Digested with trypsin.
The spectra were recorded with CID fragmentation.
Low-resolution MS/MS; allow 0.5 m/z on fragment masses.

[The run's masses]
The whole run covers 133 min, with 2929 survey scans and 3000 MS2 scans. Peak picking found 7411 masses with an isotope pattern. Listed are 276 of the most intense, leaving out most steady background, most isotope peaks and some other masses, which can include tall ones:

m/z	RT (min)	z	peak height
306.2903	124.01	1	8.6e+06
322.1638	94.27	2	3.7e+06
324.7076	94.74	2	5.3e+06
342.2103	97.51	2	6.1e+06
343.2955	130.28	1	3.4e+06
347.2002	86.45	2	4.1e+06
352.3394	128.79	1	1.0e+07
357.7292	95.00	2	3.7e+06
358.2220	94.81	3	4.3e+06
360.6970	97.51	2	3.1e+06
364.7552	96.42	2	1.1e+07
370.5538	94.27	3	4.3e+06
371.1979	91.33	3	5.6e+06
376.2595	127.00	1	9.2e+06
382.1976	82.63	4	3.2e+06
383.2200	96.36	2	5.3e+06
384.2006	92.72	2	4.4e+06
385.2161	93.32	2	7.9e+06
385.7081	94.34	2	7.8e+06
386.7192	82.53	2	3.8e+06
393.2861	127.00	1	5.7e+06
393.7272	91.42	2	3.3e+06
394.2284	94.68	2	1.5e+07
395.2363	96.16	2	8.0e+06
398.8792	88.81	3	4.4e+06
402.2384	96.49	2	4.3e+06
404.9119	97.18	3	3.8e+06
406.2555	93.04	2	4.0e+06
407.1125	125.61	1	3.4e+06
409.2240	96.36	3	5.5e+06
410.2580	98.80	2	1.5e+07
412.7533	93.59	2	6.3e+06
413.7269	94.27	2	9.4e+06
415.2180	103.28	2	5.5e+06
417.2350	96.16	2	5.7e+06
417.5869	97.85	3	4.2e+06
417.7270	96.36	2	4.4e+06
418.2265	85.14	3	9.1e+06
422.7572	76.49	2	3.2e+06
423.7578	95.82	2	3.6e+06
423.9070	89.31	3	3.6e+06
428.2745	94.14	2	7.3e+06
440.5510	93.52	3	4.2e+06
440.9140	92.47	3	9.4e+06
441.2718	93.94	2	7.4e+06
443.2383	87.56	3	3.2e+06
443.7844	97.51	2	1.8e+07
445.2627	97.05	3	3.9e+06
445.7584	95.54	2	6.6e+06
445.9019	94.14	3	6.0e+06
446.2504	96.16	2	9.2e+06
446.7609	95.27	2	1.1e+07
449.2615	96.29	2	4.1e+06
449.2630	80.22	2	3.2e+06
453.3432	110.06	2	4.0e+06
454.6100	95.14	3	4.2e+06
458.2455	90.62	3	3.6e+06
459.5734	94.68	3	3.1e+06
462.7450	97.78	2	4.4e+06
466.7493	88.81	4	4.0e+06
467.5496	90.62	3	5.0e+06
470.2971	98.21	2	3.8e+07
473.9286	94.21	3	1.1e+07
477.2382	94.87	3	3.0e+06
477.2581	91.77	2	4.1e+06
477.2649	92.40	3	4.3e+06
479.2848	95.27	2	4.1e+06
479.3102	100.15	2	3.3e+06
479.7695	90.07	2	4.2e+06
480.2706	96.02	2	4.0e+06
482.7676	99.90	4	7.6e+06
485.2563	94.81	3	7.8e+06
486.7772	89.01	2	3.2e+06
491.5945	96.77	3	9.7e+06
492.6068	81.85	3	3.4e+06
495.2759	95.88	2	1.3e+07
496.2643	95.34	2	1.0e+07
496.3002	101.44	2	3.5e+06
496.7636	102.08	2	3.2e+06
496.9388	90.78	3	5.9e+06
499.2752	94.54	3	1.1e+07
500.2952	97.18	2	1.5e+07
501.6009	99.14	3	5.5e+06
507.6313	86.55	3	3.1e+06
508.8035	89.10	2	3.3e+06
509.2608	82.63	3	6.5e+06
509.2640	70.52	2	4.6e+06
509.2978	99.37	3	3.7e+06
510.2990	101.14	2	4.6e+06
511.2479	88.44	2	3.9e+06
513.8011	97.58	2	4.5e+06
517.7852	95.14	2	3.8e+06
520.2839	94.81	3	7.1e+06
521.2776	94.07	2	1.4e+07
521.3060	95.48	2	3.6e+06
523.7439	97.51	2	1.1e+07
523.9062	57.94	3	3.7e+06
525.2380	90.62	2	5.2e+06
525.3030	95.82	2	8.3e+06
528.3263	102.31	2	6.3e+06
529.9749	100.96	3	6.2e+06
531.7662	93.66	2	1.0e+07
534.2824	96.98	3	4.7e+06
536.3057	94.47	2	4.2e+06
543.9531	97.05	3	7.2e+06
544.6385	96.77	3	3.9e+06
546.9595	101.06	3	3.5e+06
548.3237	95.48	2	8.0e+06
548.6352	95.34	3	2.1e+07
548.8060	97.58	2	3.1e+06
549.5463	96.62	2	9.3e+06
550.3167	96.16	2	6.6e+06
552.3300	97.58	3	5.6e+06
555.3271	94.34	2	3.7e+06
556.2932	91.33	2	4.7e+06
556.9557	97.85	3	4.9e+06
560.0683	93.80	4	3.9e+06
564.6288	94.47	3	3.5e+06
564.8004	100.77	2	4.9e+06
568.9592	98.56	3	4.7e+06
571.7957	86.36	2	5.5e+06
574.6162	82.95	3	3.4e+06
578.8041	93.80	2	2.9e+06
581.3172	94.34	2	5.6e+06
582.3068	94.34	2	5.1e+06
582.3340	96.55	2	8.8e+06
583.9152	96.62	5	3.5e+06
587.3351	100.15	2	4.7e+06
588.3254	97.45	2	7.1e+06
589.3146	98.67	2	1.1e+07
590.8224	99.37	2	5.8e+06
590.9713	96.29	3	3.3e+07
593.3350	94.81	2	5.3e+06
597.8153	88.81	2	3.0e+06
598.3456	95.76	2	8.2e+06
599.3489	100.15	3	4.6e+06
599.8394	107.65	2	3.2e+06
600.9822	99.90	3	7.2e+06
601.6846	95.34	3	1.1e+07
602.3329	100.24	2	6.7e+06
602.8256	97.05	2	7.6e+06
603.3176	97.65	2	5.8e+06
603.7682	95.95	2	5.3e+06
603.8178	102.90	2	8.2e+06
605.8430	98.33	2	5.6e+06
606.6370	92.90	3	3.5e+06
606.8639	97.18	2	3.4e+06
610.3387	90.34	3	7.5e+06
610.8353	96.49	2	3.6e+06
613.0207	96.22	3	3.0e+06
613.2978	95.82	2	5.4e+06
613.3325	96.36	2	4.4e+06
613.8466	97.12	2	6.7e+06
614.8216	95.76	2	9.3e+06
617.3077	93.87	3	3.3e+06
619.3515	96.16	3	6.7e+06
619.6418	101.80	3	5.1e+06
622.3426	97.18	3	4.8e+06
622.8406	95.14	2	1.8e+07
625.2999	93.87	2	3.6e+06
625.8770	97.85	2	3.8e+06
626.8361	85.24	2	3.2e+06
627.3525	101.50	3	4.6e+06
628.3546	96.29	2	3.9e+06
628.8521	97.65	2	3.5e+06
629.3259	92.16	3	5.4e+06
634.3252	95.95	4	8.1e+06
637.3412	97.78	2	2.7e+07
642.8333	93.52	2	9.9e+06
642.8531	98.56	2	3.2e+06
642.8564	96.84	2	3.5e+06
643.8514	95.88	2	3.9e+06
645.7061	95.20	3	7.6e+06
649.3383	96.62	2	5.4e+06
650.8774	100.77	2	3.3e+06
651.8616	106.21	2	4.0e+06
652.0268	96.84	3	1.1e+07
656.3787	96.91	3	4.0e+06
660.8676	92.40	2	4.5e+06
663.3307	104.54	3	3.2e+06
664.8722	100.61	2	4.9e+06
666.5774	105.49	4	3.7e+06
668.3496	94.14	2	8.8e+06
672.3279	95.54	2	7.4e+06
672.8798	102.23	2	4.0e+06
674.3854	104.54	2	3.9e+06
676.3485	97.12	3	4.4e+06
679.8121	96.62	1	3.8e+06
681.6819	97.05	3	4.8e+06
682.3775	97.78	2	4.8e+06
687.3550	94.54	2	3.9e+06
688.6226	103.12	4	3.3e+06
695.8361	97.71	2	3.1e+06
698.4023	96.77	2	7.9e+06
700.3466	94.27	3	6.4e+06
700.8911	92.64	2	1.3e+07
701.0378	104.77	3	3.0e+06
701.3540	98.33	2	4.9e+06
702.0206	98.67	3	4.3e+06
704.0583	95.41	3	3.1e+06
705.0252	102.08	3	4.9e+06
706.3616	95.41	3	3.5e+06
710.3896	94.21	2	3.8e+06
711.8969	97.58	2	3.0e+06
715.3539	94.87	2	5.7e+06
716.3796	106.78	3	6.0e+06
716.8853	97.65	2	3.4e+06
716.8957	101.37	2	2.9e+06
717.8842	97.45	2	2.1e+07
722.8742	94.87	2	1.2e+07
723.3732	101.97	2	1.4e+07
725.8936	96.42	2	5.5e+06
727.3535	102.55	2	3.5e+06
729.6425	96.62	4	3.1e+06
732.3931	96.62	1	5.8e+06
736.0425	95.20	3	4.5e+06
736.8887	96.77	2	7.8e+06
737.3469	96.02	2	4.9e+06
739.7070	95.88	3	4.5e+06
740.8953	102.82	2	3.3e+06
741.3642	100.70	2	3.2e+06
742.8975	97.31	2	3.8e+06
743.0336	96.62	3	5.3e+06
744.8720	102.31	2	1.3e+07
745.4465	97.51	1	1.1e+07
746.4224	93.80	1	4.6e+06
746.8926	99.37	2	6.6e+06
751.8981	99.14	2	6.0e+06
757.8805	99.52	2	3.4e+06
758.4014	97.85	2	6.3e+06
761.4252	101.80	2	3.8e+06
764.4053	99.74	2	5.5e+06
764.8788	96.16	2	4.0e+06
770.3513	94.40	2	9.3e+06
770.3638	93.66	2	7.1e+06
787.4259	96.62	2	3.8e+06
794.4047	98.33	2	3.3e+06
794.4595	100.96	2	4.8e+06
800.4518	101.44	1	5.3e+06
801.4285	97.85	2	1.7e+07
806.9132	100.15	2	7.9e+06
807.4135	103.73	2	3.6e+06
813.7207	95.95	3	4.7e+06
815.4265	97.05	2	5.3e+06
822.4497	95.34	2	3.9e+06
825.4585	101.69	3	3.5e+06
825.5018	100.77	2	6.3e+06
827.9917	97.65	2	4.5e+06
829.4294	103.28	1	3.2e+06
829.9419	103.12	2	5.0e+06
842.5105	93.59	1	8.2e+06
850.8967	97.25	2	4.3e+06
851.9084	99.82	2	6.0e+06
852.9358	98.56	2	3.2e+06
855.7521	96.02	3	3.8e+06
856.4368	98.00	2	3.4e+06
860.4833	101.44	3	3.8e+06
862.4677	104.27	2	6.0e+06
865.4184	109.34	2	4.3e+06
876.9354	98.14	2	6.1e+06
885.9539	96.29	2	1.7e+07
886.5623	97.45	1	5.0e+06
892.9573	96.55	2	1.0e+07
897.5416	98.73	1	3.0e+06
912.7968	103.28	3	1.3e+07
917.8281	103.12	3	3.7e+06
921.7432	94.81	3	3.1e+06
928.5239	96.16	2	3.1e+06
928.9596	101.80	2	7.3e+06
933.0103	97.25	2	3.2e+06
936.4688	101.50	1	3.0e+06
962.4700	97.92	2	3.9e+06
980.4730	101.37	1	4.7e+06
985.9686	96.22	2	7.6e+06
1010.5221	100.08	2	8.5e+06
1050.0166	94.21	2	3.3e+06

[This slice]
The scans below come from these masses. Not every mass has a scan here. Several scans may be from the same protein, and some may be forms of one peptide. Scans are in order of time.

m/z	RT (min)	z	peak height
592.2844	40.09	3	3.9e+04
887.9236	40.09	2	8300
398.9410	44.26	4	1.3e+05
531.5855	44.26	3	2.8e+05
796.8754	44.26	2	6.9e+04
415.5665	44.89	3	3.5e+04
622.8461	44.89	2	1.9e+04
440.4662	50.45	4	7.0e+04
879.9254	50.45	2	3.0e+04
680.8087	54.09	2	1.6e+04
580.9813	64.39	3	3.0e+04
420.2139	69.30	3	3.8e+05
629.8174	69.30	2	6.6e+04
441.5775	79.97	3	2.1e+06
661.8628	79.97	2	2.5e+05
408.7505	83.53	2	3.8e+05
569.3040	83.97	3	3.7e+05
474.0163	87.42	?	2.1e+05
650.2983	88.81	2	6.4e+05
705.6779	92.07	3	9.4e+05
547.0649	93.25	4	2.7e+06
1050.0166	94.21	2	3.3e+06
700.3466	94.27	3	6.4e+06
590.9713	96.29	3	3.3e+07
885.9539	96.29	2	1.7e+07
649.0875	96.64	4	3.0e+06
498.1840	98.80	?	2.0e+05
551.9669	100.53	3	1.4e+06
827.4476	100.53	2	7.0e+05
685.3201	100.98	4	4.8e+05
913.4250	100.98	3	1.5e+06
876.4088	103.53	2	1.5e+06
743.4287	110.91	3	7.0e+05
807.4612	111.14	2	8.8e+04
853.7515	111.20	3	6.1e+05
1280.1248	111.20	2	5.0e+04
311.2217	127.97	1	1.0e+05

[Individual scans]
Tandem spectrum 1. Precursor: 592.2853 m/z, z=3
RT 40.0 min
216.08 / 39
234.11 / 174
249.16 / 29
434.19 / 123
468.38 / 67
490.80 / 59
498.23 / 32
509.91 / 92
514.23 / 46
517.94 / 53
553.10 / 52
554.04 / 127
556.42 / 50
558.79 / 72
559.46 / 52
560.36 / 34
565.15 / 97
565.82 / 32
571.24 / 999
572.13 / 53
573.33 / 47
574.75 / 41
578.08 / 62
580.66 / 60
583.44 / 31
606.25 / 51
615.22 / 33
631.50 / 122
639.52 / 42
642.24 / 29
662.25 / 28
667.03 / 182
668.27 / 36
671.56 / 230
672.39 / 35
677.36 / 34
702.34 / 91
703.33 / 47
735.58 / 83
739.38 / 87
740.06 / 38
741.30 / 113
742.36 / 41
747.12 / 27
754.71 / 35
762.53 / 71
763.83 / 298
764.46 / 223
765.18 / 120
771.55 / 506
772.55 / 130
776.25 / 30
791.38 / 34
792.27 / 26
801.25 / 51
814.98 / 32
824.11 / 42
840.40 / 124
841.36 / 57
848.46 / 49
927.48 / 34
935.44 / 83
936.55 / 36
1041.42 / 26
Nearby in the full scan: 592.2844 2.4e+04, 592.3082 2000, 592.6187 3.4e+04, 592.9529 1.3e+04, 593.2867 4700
Peptide: TM(+15.99)GHAGAVVSGGKGDAESK (secure)
Identified fragments:
571.24  b6
771.55  b17++
763.83  y17++
671.56  b15++
667.03  y15++
234.11  y2
840.40  b9
434.19  y4
631.50  y14++
741.30  b8
509.91  y17+++
935.44  y10
735.58  y16++
468.38  y10++
841.36  b9 isotope
572.13  b6 isotope
517.94  y11++
606.25  y6
848.46  y9
514.23  b5
742.36  b8 isotope
216.08  y2-H2O
936.55  y10 isotope
791.38  y8
927.48  b10
814.98  b18++
642.24  b7
249.16  b2
1041.42  b12

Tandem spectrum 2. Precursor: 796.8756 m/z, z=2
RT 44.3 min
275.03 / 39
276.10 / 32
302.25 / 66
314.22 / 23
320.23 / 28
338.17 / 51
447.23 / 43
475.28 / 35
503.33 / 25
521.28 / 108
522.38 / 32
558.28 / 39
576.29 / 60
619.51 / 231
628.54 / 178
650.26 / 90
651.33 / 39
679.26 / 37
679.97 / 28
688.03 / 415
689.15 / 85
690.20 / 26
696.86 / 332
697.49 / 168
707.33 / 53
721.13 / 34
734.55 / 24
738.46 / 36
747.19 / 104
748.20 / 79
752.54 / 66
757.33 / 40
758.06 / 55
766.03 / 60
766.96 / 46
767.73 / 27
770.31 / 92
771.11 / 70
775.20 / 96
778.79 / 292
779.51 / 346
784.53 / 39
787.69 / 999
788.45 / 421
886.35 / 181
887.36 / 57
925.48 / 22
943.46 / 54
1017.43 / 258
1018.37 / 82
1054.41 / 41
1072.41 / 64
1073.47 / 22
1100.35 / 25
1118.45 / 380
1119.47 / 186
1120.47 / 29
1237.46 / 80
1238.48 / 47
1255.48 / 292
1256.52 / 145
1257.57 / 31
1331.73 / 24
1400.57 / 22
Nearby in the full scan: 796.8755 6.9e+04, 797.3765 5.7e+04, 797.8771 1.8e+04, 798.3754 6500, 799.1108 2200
Peptide: VTHHTMVHEQMSR (secure)
Identified fragments:
787.69  precursor-H2O++
688.03  y11-H2O++
1118.45  y9
696.86  y11++
1255.48  y10
1017.43  y8
619.51  y10-H2O++
1119.47  y9 isotope
886.35  y7
628.54  y10++
1256.52  y10 isotope
521.28  y4
747.19  y12++
770.31  y6-NH3
650.26  y5
1018.37  y8 isotope
1237.46  y10-H2O
1072.41  b9
576.29  b5
887.36  y7 isotope
943.46  b8
707.33  b6
338.17  b3
447.23  a4
1054.41  b9-H2O
651.33  y5 isotope
558.28  b5-H2O
679.26  a6
475.28  b4
522.38  y4 isotope
320.23  b3-H2O
1073.47  b9 isotope
1400.57  b12-H2O
925.48  b8-H2O

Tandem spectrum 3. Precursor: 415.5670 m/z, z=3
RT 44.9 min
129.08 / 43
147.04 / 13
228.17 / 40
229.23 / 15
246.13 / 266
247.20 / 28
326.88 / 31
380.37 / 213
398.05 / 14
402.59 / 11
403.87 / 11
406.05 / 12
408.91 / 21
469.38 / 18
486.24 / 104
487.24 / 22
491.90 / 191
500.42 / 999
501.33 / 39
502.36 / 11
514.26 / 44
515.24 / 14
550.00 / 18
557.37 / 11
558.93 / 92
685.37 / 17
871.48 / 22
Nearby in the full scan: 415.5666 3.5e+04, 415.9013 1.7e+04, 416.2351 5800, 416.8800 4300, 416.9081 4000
Peptide: KLEDAGAKADVK (secure)
Identified fragments:
500.42  b10++
246.13  y2
380.37  y8++
486.24  b4
558.93  y11++
129.08  y1-H2O
228.17  y2-H2O
487.24  b4 isotope
685.37  b7

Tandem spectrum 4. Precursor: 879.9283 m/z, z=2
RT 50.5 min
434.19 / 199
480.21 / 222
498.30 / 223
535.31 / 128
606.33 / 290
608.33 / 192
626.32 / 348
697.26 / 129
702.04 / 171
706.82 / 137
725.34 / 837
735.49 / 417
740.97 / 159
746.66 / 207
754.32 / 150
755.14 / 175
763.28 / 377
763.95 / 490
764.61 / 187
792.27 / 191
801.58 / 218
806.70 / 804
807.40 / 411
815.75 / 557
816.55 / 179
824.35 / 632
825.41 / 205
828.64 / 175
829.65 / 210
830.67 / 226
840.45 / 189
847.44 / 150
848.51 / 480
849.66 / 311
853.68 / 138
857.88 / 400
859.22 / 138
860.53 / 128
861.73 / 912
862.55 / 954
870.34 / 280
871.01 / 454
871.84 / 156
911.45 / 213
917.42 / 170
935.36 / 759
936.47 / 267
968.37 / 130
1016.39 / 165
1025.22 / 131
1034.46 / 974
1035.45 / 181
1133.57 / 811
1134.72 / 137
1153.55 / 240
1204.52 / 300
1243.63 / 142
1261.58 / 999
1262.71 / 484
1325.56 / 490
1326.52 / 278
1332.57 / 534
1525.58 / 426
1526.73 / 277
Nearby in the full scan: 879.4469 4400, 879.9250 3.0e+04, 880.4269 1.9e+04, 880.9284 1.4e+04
Compared with scan 1, the neutral mass is about 15.99 Da lighter. Shared peaks include that scan's y4, y6, y9, y10, y16++ and y17++. Moved by the same mass: scan 1's b5 to 498.30, b7 to 626.32, b8 to 725.34, b9 to 824.35, b10 to 911.45.
Peptide: TMGHAGAVVSGGKGDAESK (secure)
Identified fragments:
1261.58  y14
1034.46  y11
725.34  b8
1133.57  y12
935.36  y10
824.35  b9
1332.57  y15
763.95  y17++
1325.56  b15
1262.71  y14 isotope
848.51  y9
871.01  precursor-H2O++
1525.58  b17
735.49  y16++
626.32  b7
849.66  y9 isotope
1204.52  y13
606.33  y6
1326.52  b15 isotope
1526.73  y17
936.47  y10 isotope
1153.55  b13
498.30  b5
480.21  b5-H2O
911.45  b10
825.41  b9 isotope
434.19  y4
608.33  b7-H2O
1035.45  y11 isotope
917.42  y10-H2O
1134.72  y12 isotope
968.37  b11
697.26  a8

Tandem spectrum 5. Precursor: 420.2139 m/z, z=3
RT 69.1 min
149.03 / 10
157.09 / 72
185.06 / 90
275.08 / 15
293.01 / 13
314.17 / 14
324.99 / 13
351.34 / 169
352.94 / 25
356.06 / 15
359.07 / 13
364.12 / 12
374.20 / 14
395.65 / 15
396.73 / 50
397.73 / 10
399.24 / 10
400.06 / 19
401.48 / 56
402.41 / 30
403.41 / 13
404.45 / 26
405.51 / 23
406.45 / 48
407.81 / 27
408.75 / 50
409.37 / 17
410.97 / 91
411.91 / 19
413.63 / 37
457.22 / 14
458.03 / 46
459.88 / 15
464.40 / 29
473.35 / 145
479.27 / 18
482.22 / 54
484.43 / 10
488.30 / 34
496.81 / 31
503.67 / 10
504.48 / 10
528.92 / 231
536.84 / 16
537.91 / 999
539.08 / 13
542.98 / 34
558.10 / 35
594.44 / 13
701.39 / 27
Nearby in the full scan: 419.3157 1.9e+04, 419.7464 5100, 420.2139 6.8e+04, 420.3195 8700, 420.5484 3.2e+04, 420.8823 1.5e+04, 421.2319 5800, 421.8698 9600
Peptide: ALEEDPSDVKR (secure)
Identified fragments:
537.91  y9++
528.92  y9-H2O++
351.34  y6++
473.35  y8++
185.06  b2
408.75  y7++
558.10  b5
542.98  b10++
701.39  y6

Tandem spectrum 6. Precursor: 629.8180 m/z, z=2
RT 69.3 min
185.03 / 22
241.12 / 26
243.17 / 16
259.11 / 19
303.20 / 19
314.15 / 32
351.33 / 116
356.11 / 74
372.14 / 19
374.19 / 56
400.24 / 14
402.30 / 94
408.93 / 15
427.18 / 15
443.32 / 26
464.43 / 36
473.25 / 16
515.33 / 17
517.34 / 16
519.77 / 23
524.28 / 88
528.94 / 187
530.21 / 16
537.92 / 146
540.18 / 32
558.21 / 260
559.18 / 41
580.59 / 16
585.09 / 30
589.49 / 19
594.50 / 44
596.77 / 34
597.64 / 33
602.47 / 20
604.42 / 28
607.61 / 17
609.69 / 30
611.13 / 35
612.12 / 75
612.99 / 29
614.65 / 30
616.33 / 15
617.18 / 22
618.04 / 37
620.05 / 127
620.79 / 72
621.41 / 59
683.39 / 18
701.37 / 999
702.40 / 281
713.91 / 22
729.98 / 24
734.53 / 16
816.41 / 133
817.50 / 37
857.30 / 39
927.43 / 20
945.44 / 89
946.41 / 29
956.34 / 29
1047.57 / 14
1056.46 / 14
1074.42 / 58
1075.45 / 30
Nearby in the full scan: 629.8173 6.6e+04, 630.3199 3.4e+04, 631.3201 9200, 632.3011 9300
The same neutral mass as scan 5, in a different charge state and at about the same time. Shared peaks include that scan's b2, b5, y6, y6++ and y9++.
Peptide: ALEEDPSDVKR (secure)
Identified fragments:
701.37  y6
702.40  y6 isotope
558.21  b5
528.94  y9-H2O++
537.92  y9++
816.41  y7
351.33  y6++
402.30  y3
945.44  y8
620.79  precursor-H2O++
1074.42  y9
559.18  b5 isotope
857.30  b8
817.50  y7 isotope
540.18  b5-H2O
314.15  b3
1075.45  y9 isotope
946.41  y8 isotope
956.34  b9
604.42  y5
443.32  b4
185.03  b2
927.43  y8-H2O
303.20  y2
517.34  y4

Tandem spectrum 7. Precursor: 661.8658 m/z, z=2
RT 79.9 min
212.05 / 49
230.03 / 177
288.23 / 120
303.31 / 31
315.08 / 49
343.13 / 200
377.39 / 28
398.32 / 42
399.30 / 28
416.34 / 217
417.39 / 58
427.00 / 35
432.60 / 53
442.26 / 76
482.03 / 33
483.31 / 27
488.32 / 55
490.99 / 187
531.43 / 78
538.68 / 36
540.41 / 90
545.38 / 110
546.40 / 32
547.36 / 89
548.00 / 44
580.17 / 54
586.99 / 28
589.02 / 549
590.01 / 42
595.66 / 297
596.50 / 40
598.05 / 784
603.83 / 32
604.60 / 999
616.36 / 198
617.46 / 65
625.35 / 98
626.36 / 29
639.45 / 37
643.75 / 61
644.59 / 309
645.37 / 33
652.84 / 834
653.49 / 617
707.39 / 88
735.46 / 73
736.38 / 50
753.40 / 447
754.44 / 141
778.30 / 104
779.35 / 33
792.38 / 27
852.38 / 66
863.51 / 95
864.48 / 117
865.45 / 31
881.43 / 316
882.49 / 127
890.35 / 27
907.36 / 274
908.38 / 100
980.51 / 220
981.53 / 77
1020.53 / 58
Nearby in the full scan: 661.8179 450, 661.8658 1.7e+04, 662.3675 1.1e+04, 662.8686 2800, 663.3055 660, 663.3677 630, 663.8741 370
Peptide: DNIVQHAELRK (secure)
Identified fragments:
604.60  y10++
652.84  precursor-H2O++
589.02  b10++
753.40  y6
881.43  y7
907.36  b8
980.51  y8
416.34  y3
343.13  b3
616.36  y5
490.99  y8++
230.03  b2
754.44  y6 isotope
882.49  y7 isotope
864.48  y7-NH3
545.38  y4
778.30  b7
908.38  b8 isotope
863.51  y7-H2O
547.36  y9++
707.39  b6
981.53  y8 isotope
442.26  b4
735.46  y6-H2O
617.46  y5 isotope
417.39  y3 isotope
1020.53  b9
315.08  a3
212.05  b2-H2O
398.32  y3-H2O
779.35  b7 isotope
546.40  y4 isotope
303.31  y2
865.45  y7-NH3 isotope
890.35  b8-NH3

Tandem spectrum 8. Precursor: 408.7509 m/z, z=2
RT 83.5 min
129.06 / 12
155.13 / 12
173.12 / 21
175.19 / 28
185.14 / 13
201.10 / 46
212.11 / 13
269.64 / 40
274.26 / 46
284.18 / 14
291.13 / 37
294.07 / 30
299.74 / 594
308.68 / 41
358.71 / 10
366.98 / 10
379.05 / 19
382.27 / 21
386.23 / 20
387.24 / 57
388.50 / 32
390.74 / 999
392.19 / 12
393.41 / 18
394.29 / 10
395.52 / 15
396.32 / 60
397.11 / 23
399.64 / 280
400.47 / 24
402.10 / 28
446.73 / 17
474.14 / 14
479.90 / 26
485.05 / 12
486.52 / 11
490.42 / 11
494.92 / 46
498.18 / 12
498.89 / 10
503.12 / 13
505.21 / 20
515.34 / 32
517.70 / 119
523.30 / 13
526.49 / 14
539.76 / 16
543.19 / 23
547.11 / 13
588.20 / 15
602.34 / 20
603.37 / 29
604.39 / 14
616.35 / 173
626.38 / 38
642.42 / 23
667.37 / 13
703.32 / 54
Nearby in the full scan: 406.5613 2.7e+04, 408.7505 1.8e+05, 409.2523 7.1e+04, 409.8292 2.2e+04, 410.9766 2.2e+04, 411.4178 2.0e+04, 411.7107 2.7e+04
Peptide: SIVSGVVR (outside chance); or LSTQVIR (outside chance)
The evidence is split between these peptides.
Identified fragments for the first candidate:
299.74  y6-H2O++
399.64  precursor-H2O++
616.35  y6
387.24  b4
201.10  b2
274.26  y2
308.68  y6++
515.34  a6
175.19  y1
543.19  b6
642.42  b7
173.12  a2

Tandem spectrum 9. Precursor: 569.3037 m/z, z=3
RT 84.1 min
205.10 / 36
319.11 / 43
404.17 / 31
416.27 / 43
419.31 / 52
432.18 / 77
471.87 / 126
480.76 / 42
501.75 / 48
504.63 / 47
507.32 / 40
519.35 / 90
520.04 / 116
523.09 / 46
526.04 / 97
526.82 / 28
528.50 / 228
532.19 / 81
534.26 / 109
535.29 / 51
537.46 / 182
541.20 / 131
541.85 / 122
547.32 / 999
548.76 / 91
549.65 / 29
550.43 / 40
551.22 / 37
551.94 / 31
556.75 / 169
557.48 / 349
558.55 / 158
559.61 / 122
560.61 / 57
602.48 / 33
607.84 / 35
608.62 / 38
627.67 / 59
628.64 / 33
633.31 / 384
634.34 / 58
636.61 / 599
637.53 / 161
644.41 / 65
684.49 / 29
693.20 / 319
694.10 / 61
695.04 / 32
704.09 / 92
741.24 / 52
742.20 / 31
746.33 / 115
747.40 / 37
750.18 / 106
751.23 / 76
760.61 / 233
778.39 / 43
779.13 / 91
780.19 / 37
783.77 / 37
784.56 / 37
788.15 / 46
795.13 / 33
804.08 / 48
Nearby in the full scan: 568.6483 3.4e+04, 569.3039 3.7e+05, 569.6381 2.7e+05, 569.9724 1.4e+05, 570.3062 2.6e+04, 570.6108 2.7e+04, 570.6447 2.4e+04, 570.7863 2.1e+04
Peptide: VSISKENTTIVDGSGAK (secure)
Identified fragments:
633.31  y7
760.61  y15++
528.50  b10-H2O++
537.46  b10++
471.87  b9-H2O++
746.33  y8
534.26  y6
704.09  y14++
532.19  y11++
634.34  y7 isotope
419.31  y5
535.29  y6 isotope
804.08  y16++
480.76  b9++
747.40  y8 isotope

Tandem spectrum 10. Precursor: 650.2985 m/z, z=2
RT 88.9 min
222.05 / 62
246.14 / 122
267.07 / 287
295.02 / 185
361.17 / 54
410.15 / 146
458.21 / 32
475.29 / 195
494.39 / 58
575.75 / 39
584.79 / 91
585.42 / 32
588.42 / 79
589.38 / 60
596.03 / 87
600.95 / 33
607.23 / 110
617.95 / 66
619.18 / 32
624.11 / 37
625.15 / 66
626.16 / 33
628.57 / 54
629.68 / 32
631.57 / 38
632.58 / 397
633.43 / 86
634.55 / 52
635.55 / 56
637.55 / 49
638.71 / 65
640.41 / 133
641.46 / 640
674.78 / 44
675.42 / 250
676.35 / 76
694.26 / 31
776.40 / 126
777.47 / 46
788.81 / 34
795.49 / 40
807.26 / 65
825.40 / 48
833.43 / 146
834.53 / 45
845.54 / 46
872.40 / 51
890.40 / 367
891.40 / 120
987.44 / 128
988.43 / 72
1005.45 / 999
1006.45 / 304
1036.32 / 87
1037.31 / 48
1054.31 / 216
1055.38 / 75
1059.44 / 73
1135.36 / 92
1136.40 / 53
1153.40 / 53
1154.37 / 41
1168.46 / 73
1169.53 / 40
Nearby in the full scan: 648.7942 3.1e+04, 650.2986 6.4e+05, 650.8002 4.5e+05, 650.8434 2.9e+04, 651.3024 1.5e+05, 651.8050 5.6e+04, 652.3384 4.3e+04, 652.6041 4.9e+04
Peptide: MYDGGTSINDVK (secure)
Identified fragments:
1005.45  y10
641.46  precursor-H2O++
890.40  y9
1006.45  y10 isotope
267.07  a2
675.42  y6
1054.31  b10
475.29  y4
295.02  b2
833.43  y8
410.15  b3
987.44  y10-H2O
776.40  y7
246.14  y2
891.40  y9 isotope
607.23  b6-H2O
1135.36  b11-H2O
584.79  y11++
1036.32  b10-H2O
588.42  y5
676.35  y6 isotope
1055.38  b10 isotope
1168.46  y11
625.15  b6
807.26  b8-H2O
361.17  y3
1153.40  b11
872.40  y9-H2O
825.40  b8
777.47  y7 isotope
834.53  y8 isotope
1154.37  b11 isotope
1169.53  y11 isotope
626.16  b6 isotope
458.21  y4-NH3
694.26  b7-H2O

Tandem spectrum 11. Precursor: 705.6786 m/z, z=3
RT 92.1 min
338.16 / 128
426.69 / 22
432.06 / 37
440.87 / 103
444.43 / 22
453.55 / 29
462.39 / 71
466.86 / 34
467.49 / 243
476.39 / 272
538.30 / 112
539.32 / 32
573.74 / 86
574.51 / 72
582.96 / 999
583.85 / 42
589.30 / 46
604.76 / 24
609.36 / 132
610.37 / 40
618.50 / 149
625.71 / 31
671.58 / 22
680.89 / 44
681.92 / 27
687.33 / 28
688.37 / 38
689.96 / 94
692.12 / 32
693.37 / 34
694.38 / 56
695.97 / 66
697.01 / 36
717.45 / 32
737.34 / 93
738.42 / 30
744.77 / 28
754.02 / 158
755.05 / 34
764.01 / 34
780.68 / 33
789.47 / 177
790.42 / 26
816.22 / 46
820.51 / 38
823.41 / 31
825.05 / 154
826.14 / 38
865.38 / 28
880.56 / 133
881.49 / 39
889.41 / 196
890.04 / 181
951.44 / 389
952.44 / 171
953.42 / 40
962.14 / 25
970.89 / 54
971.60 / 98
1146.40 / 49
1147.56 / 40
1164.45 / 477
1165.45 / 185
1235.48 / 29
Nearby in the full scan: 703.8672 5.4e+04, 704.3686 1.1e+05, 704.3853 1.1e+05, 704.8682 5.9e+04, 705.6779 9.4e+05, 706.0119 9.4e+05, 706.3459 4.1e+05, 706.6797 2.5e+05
Peptide: KM(+15.99)TVIQYAPDSQQAAEYR (secure)
Identified fragments:
582.96  y10++
1164.45  y10
951.44  b8
476.39  b4 or b8++
467.49  y3 or b8-H2O++
889.41  b16++
1165.45  y10 isotope
789.47  b14++
754.02  b13++
825.05  b15++
618.50  y11++
880.56  b7
609.36  y5
338.16  y2
538.30  y4
440.87  b7++
689.96  b12++
737.34  y6
589.30  b5
610.37  y5 isotope
881.49  b7 isotope
820.51  y14++
764.01  y13++
717.45  b6
539.32  y4 isotope
738.42  y6 isotope
1235.48  y11
865.38  y7

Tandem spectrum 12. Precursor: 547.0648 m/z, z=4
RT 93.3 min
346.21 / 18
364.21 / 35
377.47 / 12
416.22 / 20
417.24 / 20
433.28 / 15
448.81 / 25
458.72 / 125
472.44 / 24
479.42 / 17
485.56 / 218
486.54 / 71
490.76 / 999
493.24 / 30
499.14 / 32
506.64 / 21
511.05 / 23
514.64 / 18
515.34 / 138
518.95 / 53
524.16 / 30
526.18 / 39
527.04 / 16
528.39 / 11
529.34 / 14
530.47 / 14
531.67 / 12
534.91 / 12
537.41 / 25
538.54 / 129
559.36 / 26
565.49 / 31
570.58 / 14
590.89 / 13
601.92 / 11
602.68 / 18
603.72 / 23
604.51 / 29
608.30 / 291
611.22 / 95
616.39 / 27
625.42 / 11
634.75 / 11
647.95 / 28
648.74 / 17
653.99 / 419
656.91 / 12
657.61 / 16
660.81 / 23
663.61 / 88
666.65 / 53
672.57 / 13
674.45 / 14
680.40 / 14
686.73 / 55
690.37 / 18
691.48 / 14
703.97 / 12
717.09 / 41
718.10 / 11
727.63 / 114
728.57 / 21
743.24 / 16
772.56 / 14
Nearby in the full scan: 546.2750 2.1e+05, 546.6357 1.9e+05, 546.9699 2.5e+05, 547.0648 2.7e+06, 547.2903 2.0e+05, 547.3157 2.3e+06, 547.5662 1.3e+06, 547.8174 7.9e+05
Against scan 7, this peptide measures about 862.51 Da heavier. Recurring here: scan 7's y3, y5, y8++ and y10++.
Peptide: LIHFVPRDNIVQHAELRK (secure)
Identified fragments:
490.76  y8++
653.99  y16+++
608.30  y15+++
717.09  b12++
364.21  b3
493.24  b4-H2O
604.51  y10++
616.39  y5
416.22  y3

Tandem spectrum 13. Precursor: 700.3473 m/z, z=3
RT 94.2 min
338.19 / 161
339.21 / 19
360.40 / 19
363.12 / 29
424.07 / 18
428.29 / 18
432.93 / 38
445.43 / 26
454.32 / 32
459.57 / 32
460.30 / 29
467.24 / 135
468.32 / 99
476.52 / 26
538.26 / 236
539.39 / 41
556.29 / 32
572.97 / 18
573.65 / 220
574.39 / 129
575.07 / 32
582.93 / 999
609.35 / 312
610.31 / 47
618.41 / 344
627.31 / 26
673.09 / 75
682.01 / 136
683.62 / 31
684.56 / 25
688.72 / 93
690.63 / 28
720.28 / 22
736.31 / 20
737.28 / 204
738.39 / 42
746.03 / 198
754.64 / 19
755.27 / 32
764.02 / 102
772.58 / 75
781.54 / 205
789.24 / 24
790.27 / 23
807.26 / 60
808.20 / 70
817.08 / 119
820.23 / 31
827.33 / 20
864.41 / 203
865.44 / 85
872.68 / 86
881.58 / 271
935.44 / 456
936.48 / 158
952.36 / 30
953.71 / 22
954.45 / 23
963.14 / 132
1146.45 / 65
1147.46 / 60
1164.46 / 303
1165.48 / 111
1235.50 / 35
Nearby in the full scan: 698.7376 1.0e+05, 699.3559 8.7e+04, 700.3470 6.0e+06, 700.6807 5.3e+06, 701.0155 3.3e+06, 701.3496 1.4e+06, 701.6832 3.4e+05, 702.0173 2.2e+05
Compared with scan 11, the neutral mass is about 15.99 Da lighter. Recurring here: that scan's y4, y5, y6, y10, y10++, y11, y11++ and y13++. Shifted by that mass, divided by the ion's charge: that scan's b7 to 864.41, b8 to 935.44, b12++ to 682.01, b13++ to 746.03, b14++ to 781.54.
Peptide: KMTVIQYAPDSQQAAEYR (secure)
Identified fragments:
582.93  y10++
935.44  b8
618.41  y11++
609.35  y5
1164.46  y10
881.58  b16++
538.26  y4
781.54  b14++
737.28  y6
864.41  b7
746.03  b13++
338.19  y2
936.48  b8 isotope
682.01  b12++
467.24  y3
963.14  b17++
817.08  b15++
1165.48  y10 isotope
764.02  y13++
872.68  b16-H2O++
610.31  y5 isotope
738.39  y6 isotope
539.39  y4 isotope
1235.50  y11
556.29  b5-NH3
952.36  y8
460.30  b4
720.28  y6-NH3

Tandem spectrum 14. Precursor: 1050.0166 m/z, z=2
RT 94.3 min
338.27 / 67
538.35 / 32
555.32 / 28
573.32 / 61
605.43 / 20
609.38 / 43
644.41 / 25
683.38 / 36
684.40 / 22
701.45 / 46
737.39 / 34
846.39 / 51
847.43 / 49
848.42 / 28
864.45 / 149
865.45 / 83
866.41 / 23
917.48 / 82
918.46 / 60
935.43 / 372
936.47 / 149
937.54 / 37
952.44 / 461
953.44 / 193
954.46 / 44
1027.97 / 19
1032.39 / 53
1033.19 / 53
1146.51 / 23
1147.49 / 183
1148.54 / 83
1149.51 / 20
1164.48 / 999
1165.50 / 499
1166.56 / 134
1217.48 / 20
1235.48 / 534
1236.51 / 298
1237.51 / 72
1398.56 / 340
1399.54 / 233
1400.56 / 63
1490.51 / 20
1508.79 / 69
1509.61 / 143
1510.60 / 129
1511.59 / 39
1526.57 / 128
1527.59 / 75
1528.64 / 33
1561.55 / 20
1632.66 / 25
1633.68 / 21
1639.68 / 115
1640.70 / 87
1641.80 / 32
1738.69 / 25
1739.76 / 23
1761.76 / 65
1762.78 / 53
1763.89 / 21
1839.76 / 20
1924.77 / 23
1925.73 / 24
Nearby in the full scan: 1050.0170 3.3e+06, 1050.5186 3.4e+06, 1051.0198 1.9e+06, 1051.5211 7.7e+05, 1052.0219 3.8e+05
Same neutral mass as scan 13, at another charge and at about the same time. Recurring here: that scan's b7, b8, y2, y4, y6, y8, y10 and y11.
Peptide: KMTVIQYAPDSQQAAEYR (secure)
Identified fragments:
1164.48  y10
1235.48  y11
1165.50  y10 isotope
952.44  y8
935.43  b8
1398.56  y12
1236.51  y11 isotope
1399.54  y12 isotope
953.44  y8 isotope
1147.49  b10
864.45  b7
936.47  b8 isotope
1509.61  y13-NH3
1510.60  y13-NH3 isotope
1526.57  y13
1639.68  y14
1640.70  y14 isotope
1148.54  b10 isotope
917.48  b8-H2O
1527.59  y13 isotope
338.27  y2
1761.76  b16
573.32  b5
1762.78  b16 isotope
1032.39  b9
846.39  b7-H2O
701.45  b6
683.38  b6-H2O
737.39  y6
538.35  y4
555.32  b5-H2O
1632.66  b15
1738.69  y15
1925.73  b17 isotope
1146.51  y10-H2O
1924.77  b17
1739.76  y15 isotope
1633.68  b15 isotope
1561.55  b14
1839.76  y16

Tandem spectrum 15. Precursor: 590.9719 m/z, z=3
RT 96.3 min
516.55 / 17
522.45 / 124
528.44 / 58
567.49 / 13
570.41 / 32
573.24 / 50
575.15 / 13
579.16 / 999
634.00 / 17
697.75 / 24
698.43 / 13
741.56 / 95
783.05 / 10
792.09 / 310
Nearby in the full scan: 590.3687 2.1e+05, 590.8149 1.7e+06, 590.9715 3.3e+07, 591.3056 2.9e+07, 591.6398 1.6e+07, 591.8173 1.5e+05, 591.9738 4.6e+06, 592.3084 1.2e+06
Peptide: STTSQNTLAALVDHGQK (probable)
Identified fragments:
792.09  y15++
522.45  y15-H2O+++
741.56  y14++
528.44  y15+++
697.75  y13++

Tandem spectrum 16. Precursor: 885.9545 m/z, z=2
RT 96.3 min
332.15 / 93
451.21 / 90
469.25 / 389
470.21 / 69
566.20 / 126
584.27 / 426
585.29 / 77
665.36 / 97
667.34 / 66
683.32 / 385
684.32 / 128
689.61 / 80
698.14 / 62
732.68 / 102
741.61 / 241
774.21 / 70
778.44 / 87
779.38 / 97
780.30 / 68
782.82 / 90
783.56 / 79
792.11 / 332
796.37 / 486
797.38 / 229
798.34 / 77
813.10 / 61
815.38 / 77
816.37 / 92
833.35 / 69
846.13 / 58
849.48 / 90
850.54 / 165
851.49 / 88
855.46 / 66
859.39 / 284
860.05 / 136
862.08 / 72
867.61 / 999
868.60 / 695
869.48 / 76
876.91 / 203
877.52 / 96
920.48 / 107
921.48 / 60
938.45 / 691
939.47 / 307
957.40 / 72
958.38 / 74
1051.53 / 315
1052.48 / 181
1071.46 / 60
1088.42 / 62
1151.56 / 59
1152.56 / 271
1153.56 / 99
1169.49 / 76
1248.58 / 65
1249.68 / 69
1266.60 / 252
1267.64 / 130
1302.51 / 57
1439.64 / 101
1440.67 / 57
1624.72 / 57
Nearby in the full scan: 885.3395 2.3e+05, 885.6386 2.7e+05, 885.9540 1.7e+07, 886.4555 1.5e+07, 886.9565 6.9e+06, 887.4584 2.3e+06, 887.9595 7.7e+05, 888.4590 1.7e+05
Peptide: STTSQNTLAALVDHGQK (secure)
Identified fragments:
867.61  y8
868.60  y8 isotope
938.45  y9
796.37  y7
584.27  y5
469.25  y4
683.32  y6
792.11  y15++
1051.53  y10
939.47  y9 isotope
1152.56  y11
1266.60  y12
741.61  y14++
797.38  y7 isotope
876.91  precursor-H2O++
1052.48  y10 isotope
1267.64  y12 isotope
684.32  y6 isotope
566.20  y5-H2O
920.48  y9-H2O
1439.64  b14
1153.56  y11 isotope
665.36  y6-H2O
779.38  y7-NH3
332.15  y3
816.37  b8-NH3
451.21  y4-H2O
782.82  y15-H2O++
849.48  y8-H2O
778.44  y7-H2O
815.38  b8-H2O
585.29  y5 isotope
1169.49  b12-H2O
958.38  b10-NH3
957.40  b10-H2O
1249.68  y12-NH3
470.21  y4 isotope
833.35  b8
1248.58  y12-H2O
1088.42  b11
1071.46  b11-NH3
1440.67  b14 isotope
1302.51  b13
1624.72  b16

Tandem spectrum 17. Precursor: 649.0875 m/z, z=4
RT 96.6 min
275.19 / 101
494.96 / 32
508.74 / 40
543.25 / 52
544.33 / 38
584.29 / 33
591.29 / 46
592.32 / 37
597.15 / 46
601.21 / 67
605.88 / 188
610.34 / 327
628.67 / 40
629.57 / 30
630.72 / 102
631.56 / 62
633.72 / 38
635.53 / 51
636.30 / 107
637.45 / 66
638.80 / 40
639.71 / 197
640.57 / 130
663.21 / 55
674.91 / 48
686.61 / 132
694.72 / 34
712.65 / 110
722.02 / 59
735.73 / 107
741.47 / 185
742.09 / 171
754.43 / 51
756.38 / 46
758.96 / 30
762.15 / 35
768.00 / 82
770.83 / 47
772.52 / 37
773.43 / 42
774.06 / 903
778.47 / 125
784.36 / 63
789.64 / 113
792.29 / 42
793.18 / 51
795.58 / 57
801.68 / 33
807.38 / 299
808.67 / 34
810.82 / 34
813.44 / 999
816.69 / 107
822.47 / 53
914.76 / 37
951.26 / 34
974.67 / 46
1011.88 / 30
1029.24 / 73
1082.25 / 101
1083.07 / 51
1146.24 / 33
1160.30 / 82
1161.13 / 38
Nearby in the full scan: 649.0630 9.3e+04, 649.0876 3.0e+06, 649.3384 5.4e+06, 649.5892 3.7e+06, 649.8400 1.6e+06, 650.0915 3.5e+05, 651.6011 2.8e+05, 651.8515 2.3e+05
Peptide: GVSQSLGHHIANDAIRDWVFDKK (secure)
Identified fragments:
813.44  y21+++
774.06  b21+++
610.34  y15+++
639.71  y10++
741.47  y19+++
742.09  b15-H2O++
686.61  b19+++
789.64  y13++
712.65  y18+++
816.69  b22+++
636.30  y5
275.19  y2
1160.30  b21++
1029.24  b19++
822.47  y6
914.76  y15++

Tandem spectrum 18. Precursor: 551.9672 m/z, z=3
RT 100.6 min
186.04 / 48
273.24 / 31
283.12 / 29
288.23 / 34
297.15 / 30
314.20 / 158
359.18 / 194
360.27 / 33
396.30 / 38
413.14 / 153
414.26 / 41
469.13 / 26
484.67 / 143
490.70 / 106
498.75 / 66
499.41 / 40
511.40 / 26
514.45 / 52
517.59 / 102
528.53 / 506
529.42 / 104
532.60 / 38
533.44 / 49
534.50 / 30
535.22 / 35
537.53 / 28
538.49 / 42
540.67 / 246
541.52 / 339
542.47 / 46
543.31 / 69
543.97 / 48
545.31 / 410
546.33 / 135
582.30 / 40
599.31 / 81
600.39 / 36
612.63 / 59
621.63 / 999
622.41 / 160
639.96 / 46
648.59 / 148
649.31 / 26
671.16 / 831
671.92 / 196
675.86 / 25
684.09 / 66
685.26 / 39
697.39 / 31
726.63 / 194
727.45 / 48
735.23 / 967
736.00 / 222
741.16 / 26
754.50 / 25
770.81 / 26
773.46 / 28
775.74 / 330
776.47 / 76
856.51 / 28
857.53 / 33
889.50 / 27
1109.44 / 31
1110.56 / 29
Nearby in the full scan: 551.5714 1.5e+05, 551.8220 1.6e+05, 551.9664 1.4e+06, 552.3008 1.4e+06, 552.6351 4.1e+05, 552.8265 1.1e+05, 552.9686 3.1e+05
Peptide: NAQVWPGKDLWALR (secure)
Identified fragments:
621.63  y10++
735.23  y12++
671.16  y11++
528.53  y9++
545.31  y4
359.18  y3
314.20  b3
413.14  b4
648.59  b11++
546.33  y4 isotope
490.70  y12+++ or b9-NH3++
599.31  b5
684.09  b12++
498.75  b9++
186.04  b2
414.26  b4 isotope
582.30  b5-NH3
600.39  b5 isotope
288.23  y2
360.27  y3 isotope
273.24  y4++
297.15  b3-NH3
773.46  y6

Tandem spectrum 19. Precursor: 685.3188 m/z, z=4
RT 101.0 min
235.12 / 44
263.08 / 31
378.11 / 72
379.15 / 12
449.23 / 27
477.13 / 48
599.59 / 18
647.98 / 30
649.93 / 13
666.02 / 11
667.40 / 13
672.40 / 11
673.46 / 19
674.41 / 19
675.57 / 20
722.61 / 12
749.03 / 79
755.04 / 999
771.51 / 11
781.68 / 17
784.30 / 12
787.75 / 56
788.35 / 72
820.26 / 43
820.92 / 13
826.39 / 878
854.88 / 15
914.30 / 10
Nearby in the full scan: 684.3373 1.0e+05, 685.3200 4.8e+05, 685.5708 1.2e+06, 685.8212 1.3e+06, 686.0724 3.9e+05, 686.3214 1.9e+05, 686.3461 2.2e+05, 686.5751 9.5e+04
Peptide: DFDVPFAHTPAFVGSHVDGYDSMVK (probable)
Identified fragments:
755.04  y21+++
826.39  y23+++
378.11  b3
787.75  y22+++
477.13  b4
235.12  a2
263.08  b2
647.98  y12++
449.23  a4
379.15  b3 isotope

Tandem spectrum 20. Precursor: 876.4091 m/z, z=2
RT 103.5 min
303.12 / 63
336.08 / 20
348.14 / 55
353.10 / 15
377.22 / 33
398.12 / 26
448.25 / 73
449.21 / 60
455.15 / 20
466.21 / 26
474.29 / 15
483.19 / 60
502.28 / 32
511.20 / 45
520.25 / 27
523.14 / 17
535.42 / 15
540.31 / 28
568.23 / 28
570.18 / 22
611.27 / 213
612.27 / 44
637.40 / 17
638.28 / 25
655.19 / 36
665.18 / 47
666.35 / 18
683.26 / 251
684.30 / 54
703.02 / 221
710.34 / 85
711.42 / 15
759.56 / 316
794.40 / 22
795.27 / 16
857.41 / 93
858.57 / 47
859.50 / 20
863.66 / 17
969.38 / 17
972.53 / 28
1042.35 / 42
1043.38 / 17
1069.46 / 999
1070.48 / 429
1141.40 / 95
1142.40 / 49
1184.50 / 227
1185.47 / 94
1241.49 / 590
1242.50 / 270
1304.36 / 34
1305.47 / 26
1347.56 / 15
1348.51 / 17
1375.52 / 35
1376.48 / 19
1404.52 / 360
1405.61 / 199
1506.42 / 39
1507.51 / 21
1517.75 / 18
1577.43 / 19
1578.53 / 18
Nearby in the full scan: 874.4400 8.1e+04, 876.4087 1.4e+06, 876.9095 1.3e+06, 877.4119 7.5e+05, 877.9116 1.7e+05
Peptide: YAIYGDPDFVYAMAR (secure)
Identified fragments:
1069.46  y9
1241.49  y11
1070.48  y9 isotope
1404.52  y12
759.56  y13++
1242.50  y11 isotope
683.26  b6
1184.50  y10
703.02  y12++
611.27  y5
1405.61  y12 isotope
1141.40  b10
1185.47  y10 isotope
857.41  y7
710.34  y6
448.25  y4
483.19  a4
348.14  b3
684.30  b6 isotope
1142.40  b10 isotope
665.18  b6-H2O
858.57  y7 isotope
511.20  b4
612.27  y5 isotope
1042.35  b9
655.19  a6
1375.52  b12
377.22  y3
540.31  a5
568.23  b5
972.53  y8
1376.48  b12 isotope
666.35  b6-H2O isotope
1043.38  b9 isotope
711.42  y6 isotope

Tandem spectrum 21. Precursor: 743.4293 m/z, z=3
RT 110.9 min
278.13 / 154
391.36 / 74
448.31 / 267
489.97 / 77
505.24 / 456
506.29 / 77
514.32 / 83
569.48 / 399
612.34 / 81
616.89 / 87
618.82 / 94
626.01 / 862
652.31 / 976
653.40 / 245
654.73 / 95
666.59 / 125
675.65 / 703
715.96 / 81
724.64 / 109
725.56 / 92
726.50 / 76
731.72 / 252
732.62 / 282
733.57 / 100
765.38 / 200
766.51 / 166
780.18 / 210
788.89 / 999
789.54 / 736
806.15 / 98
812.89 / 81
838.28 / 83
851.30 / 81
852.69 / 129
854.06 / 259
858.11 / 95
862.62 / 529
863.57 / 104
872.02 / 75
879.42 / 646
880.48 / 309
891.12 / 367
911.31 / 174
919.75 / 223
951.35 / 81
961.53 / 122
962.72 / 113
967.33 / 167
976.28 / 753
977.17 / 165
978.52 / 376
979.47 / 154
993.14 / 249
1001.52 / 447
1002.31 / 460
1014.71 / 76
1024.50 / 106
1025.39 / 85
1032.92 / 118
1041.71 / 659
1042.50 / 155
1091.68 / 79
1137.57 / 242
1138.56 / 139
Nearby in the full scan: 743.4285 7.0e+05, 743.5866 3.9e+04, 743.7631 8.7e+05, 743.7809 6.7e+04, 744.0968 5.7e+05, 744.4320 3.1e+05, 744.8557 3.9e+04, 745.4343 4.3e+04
Peptide: IITADPKVEGILVNIFGGIMK (secure)
Identified fragments:
788.89  b15++
652.31  y6
626.01  b12++
976.28  b19++
675.65  b13++
1041.71  b20++
879.42  y8
862.62  b16++
505.24  y5
1001.52  y19++
569.48  b11++
978.52  y9
891.12  b17++
880.48  y8 isotope
732.62  b14++
448.31  y4
653.40  y6 isotope
1137.57  b11
919.75  b18++
765.38  y7
979.47  y9 isotope
278.13  y2
1138.56  b11 isotope
666.59  b13-H2O++
1024.50  b10
858.11  y16++
616.89  b12-H2O++
1025.39  b10 isotope
514.32  b5
951.35  y18++
1091.68  y10
506.29  y5 isotope
489.97  y9++
391.36  y3

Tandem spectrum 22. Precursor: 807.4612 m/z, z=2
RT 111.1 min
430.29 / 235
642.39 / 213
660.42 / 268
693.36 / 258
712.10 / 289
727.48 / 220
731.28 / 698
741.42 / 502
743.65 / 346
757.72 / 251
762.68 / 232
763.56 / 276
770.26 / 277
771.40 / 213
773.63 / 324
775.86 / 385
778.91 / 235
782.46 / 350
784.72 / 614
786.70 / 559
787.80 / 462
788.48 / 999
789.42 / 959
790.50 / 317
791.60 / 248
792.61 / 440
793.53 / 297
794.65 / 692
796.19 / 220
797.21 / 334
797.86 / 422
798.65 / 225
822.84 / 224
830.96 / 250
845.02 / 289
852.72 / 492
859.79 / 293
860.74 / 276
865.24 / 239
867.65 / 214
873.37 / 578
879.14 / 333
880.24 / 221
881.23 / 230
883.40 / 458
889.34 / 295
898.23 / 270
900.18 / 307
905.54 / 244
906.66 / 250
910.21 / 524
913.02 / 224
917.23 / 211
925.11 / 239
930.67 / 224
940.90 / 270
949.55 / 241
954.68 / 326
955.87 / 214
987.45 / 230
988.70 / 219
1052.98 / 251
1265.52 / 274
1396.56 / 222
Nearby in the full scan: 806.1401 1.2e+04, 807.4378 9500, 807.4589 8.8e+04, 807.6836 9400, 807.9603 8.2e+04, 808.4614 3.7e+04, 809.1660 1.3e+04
Peptide: SAAVDLAIAAAETVLAK (probable)
Identified fragments:
731.28  y7
873.37  y9
741.42  b8
883.40  b10
1265.52  b14-H2O
660.42  y6
430.29  y4
1396.56  b15
642.39  y6-H2O

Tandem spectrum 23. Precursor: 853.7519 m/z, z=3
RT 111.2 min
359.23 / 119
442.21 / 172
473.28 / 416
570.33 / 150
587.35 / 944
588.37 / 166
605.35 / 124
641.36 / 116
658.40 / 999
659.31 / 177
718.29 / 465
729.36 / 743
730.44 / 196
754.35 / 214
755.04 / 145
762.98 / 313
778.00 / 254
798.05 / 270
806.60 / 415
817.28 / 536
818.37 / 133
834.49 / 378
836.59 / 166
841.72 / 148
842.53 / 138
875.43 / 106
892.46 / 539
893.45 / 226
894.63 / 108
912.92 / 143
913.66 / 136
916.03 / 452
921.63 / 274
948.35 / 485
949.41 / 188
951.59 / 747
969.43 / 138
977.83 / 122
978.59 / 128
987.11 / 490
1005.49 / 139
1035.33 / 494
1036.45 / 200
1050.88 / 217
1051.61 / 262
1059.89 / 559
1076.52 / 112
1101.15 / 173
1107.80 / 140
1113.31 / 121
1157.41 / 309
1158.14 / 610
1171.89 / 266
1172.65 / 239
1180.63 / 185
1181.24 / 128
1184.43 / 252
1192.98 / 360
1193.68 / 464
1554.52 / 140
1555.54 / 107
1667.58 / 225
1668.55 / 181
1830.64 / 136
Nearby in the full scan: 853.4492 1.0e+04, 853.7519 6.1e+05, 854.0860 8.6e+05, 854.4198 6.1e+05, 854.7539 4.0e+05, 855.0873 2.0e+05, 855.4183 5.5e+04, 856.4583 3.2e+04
Peptide: AQEIYIVMSGEMMALYAANNIAR (secure)
Identified fragments:
658.40  y6
587.35  y5
951.59  b17++
729.36  y7
1059.89  y19++
892.46  y8
817.28  b7
1035.33  b9
987.11  b18++
948.35  b8
718.29  b6
916.03  b16++
473.28  y4
806.60  y15++
834.49  b15++
1192.98  b22++
762.98  y14++
1157.41  b21++
921.63  y17++
778.00  b14++
893.45  y8 isotope
1667.58  b15
1036.45  b9 isotope
730.44  y7 isotope
949.41  b8 isotope
1180.63  y21++
1668.55  b15 isotope
659.31  y6 isotope
1101.15  b20++
442.21  b4
588.37  y5 isotope
570.33  y5-NH3
1554.52  b14
1005.49  y9
1830.64  b16
818.37  b7 isotope
605.35  b5
977.83  y18++ or b18-H2O++
359.23  y3
641.36  y6-NH3
1076.52  y10
1555.54  b14 isotope
875.43  y8-NH3

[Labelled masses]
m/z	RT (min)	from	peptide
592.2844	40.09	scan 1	TM(+15.99)GHAGAVVSGGKGDAESK
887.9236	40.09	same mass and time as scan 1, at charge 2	TM(+15.99)GHAGAVVSGGKGDAESK
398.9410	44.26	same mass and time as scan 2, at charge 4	VTHHTMVHEQMSR
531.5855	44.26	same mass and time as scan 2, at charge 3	VTHHTMVHEQMSR
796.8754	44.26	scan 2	VTHHTMVHEQMSR
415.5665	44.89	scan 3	KLEDAGAKADVK
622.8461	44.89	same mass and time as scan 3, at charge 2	KLEDAGAKADVK
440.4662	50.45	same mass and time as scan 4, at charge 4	TMGHAGAVVSGGKGDAESK
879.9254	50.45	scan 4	TMGHAGAVVSGGKGDAESK
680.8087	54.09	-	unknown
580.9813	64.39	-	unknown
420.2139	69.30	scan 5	ALEEDPSDVKR
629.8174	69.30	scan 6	ALEEDPSDVKR
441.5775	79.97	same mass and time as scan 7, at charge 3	DNIVQHAELRK
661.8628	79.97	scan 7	DNIVQHAELRK
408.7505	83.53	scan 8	SIVSGVVR (only a guess)
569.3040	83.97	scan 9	VSISKENTTIVDGSGAK
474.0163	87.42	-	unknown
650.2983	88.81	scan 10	MYDGGTSINDVK
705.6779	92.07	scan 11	KM(+15.99)TVIQYAPDSQQAAEYR
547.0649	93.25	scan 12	LIHFVPRDNIVQHAELRK
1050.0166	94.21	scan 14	KMTVIQYAPDSQQAAEYR
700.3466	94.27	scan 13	KMTVIQYAPDSQQAAEYR
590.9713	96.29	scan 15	STTSQNTLAALVDHGQK
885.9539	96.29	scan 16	STTSQNTLAALVDHGQK
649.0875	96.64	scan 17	GVSQSLGHHIANDAIRDWVFDKK
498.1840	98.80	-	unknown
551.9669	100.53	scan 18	NAQVWPGKDLWALR
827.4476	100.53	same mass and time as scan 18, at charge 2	NAQVWPGKDLWALR
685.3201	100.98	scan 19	DFDVPFAHTPAFVGSHVDGYDSMVK
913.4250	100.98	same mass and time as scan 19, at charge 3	DFDVPFAHTPAFVGSHVDGYDSMVK
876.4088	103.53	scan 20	YAIYGDPDFVYAMAR
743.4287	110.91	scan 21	IITADPKVEGILVNIFGGIMK
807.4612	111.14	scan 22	SAAVDLAIAAAETVLAK
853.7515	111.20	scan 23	AQEIYIVMSGEMMALYAANNIAR
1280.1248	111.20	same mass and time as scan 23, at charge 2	AQEIYIVMSGEMMALYAANNIAR
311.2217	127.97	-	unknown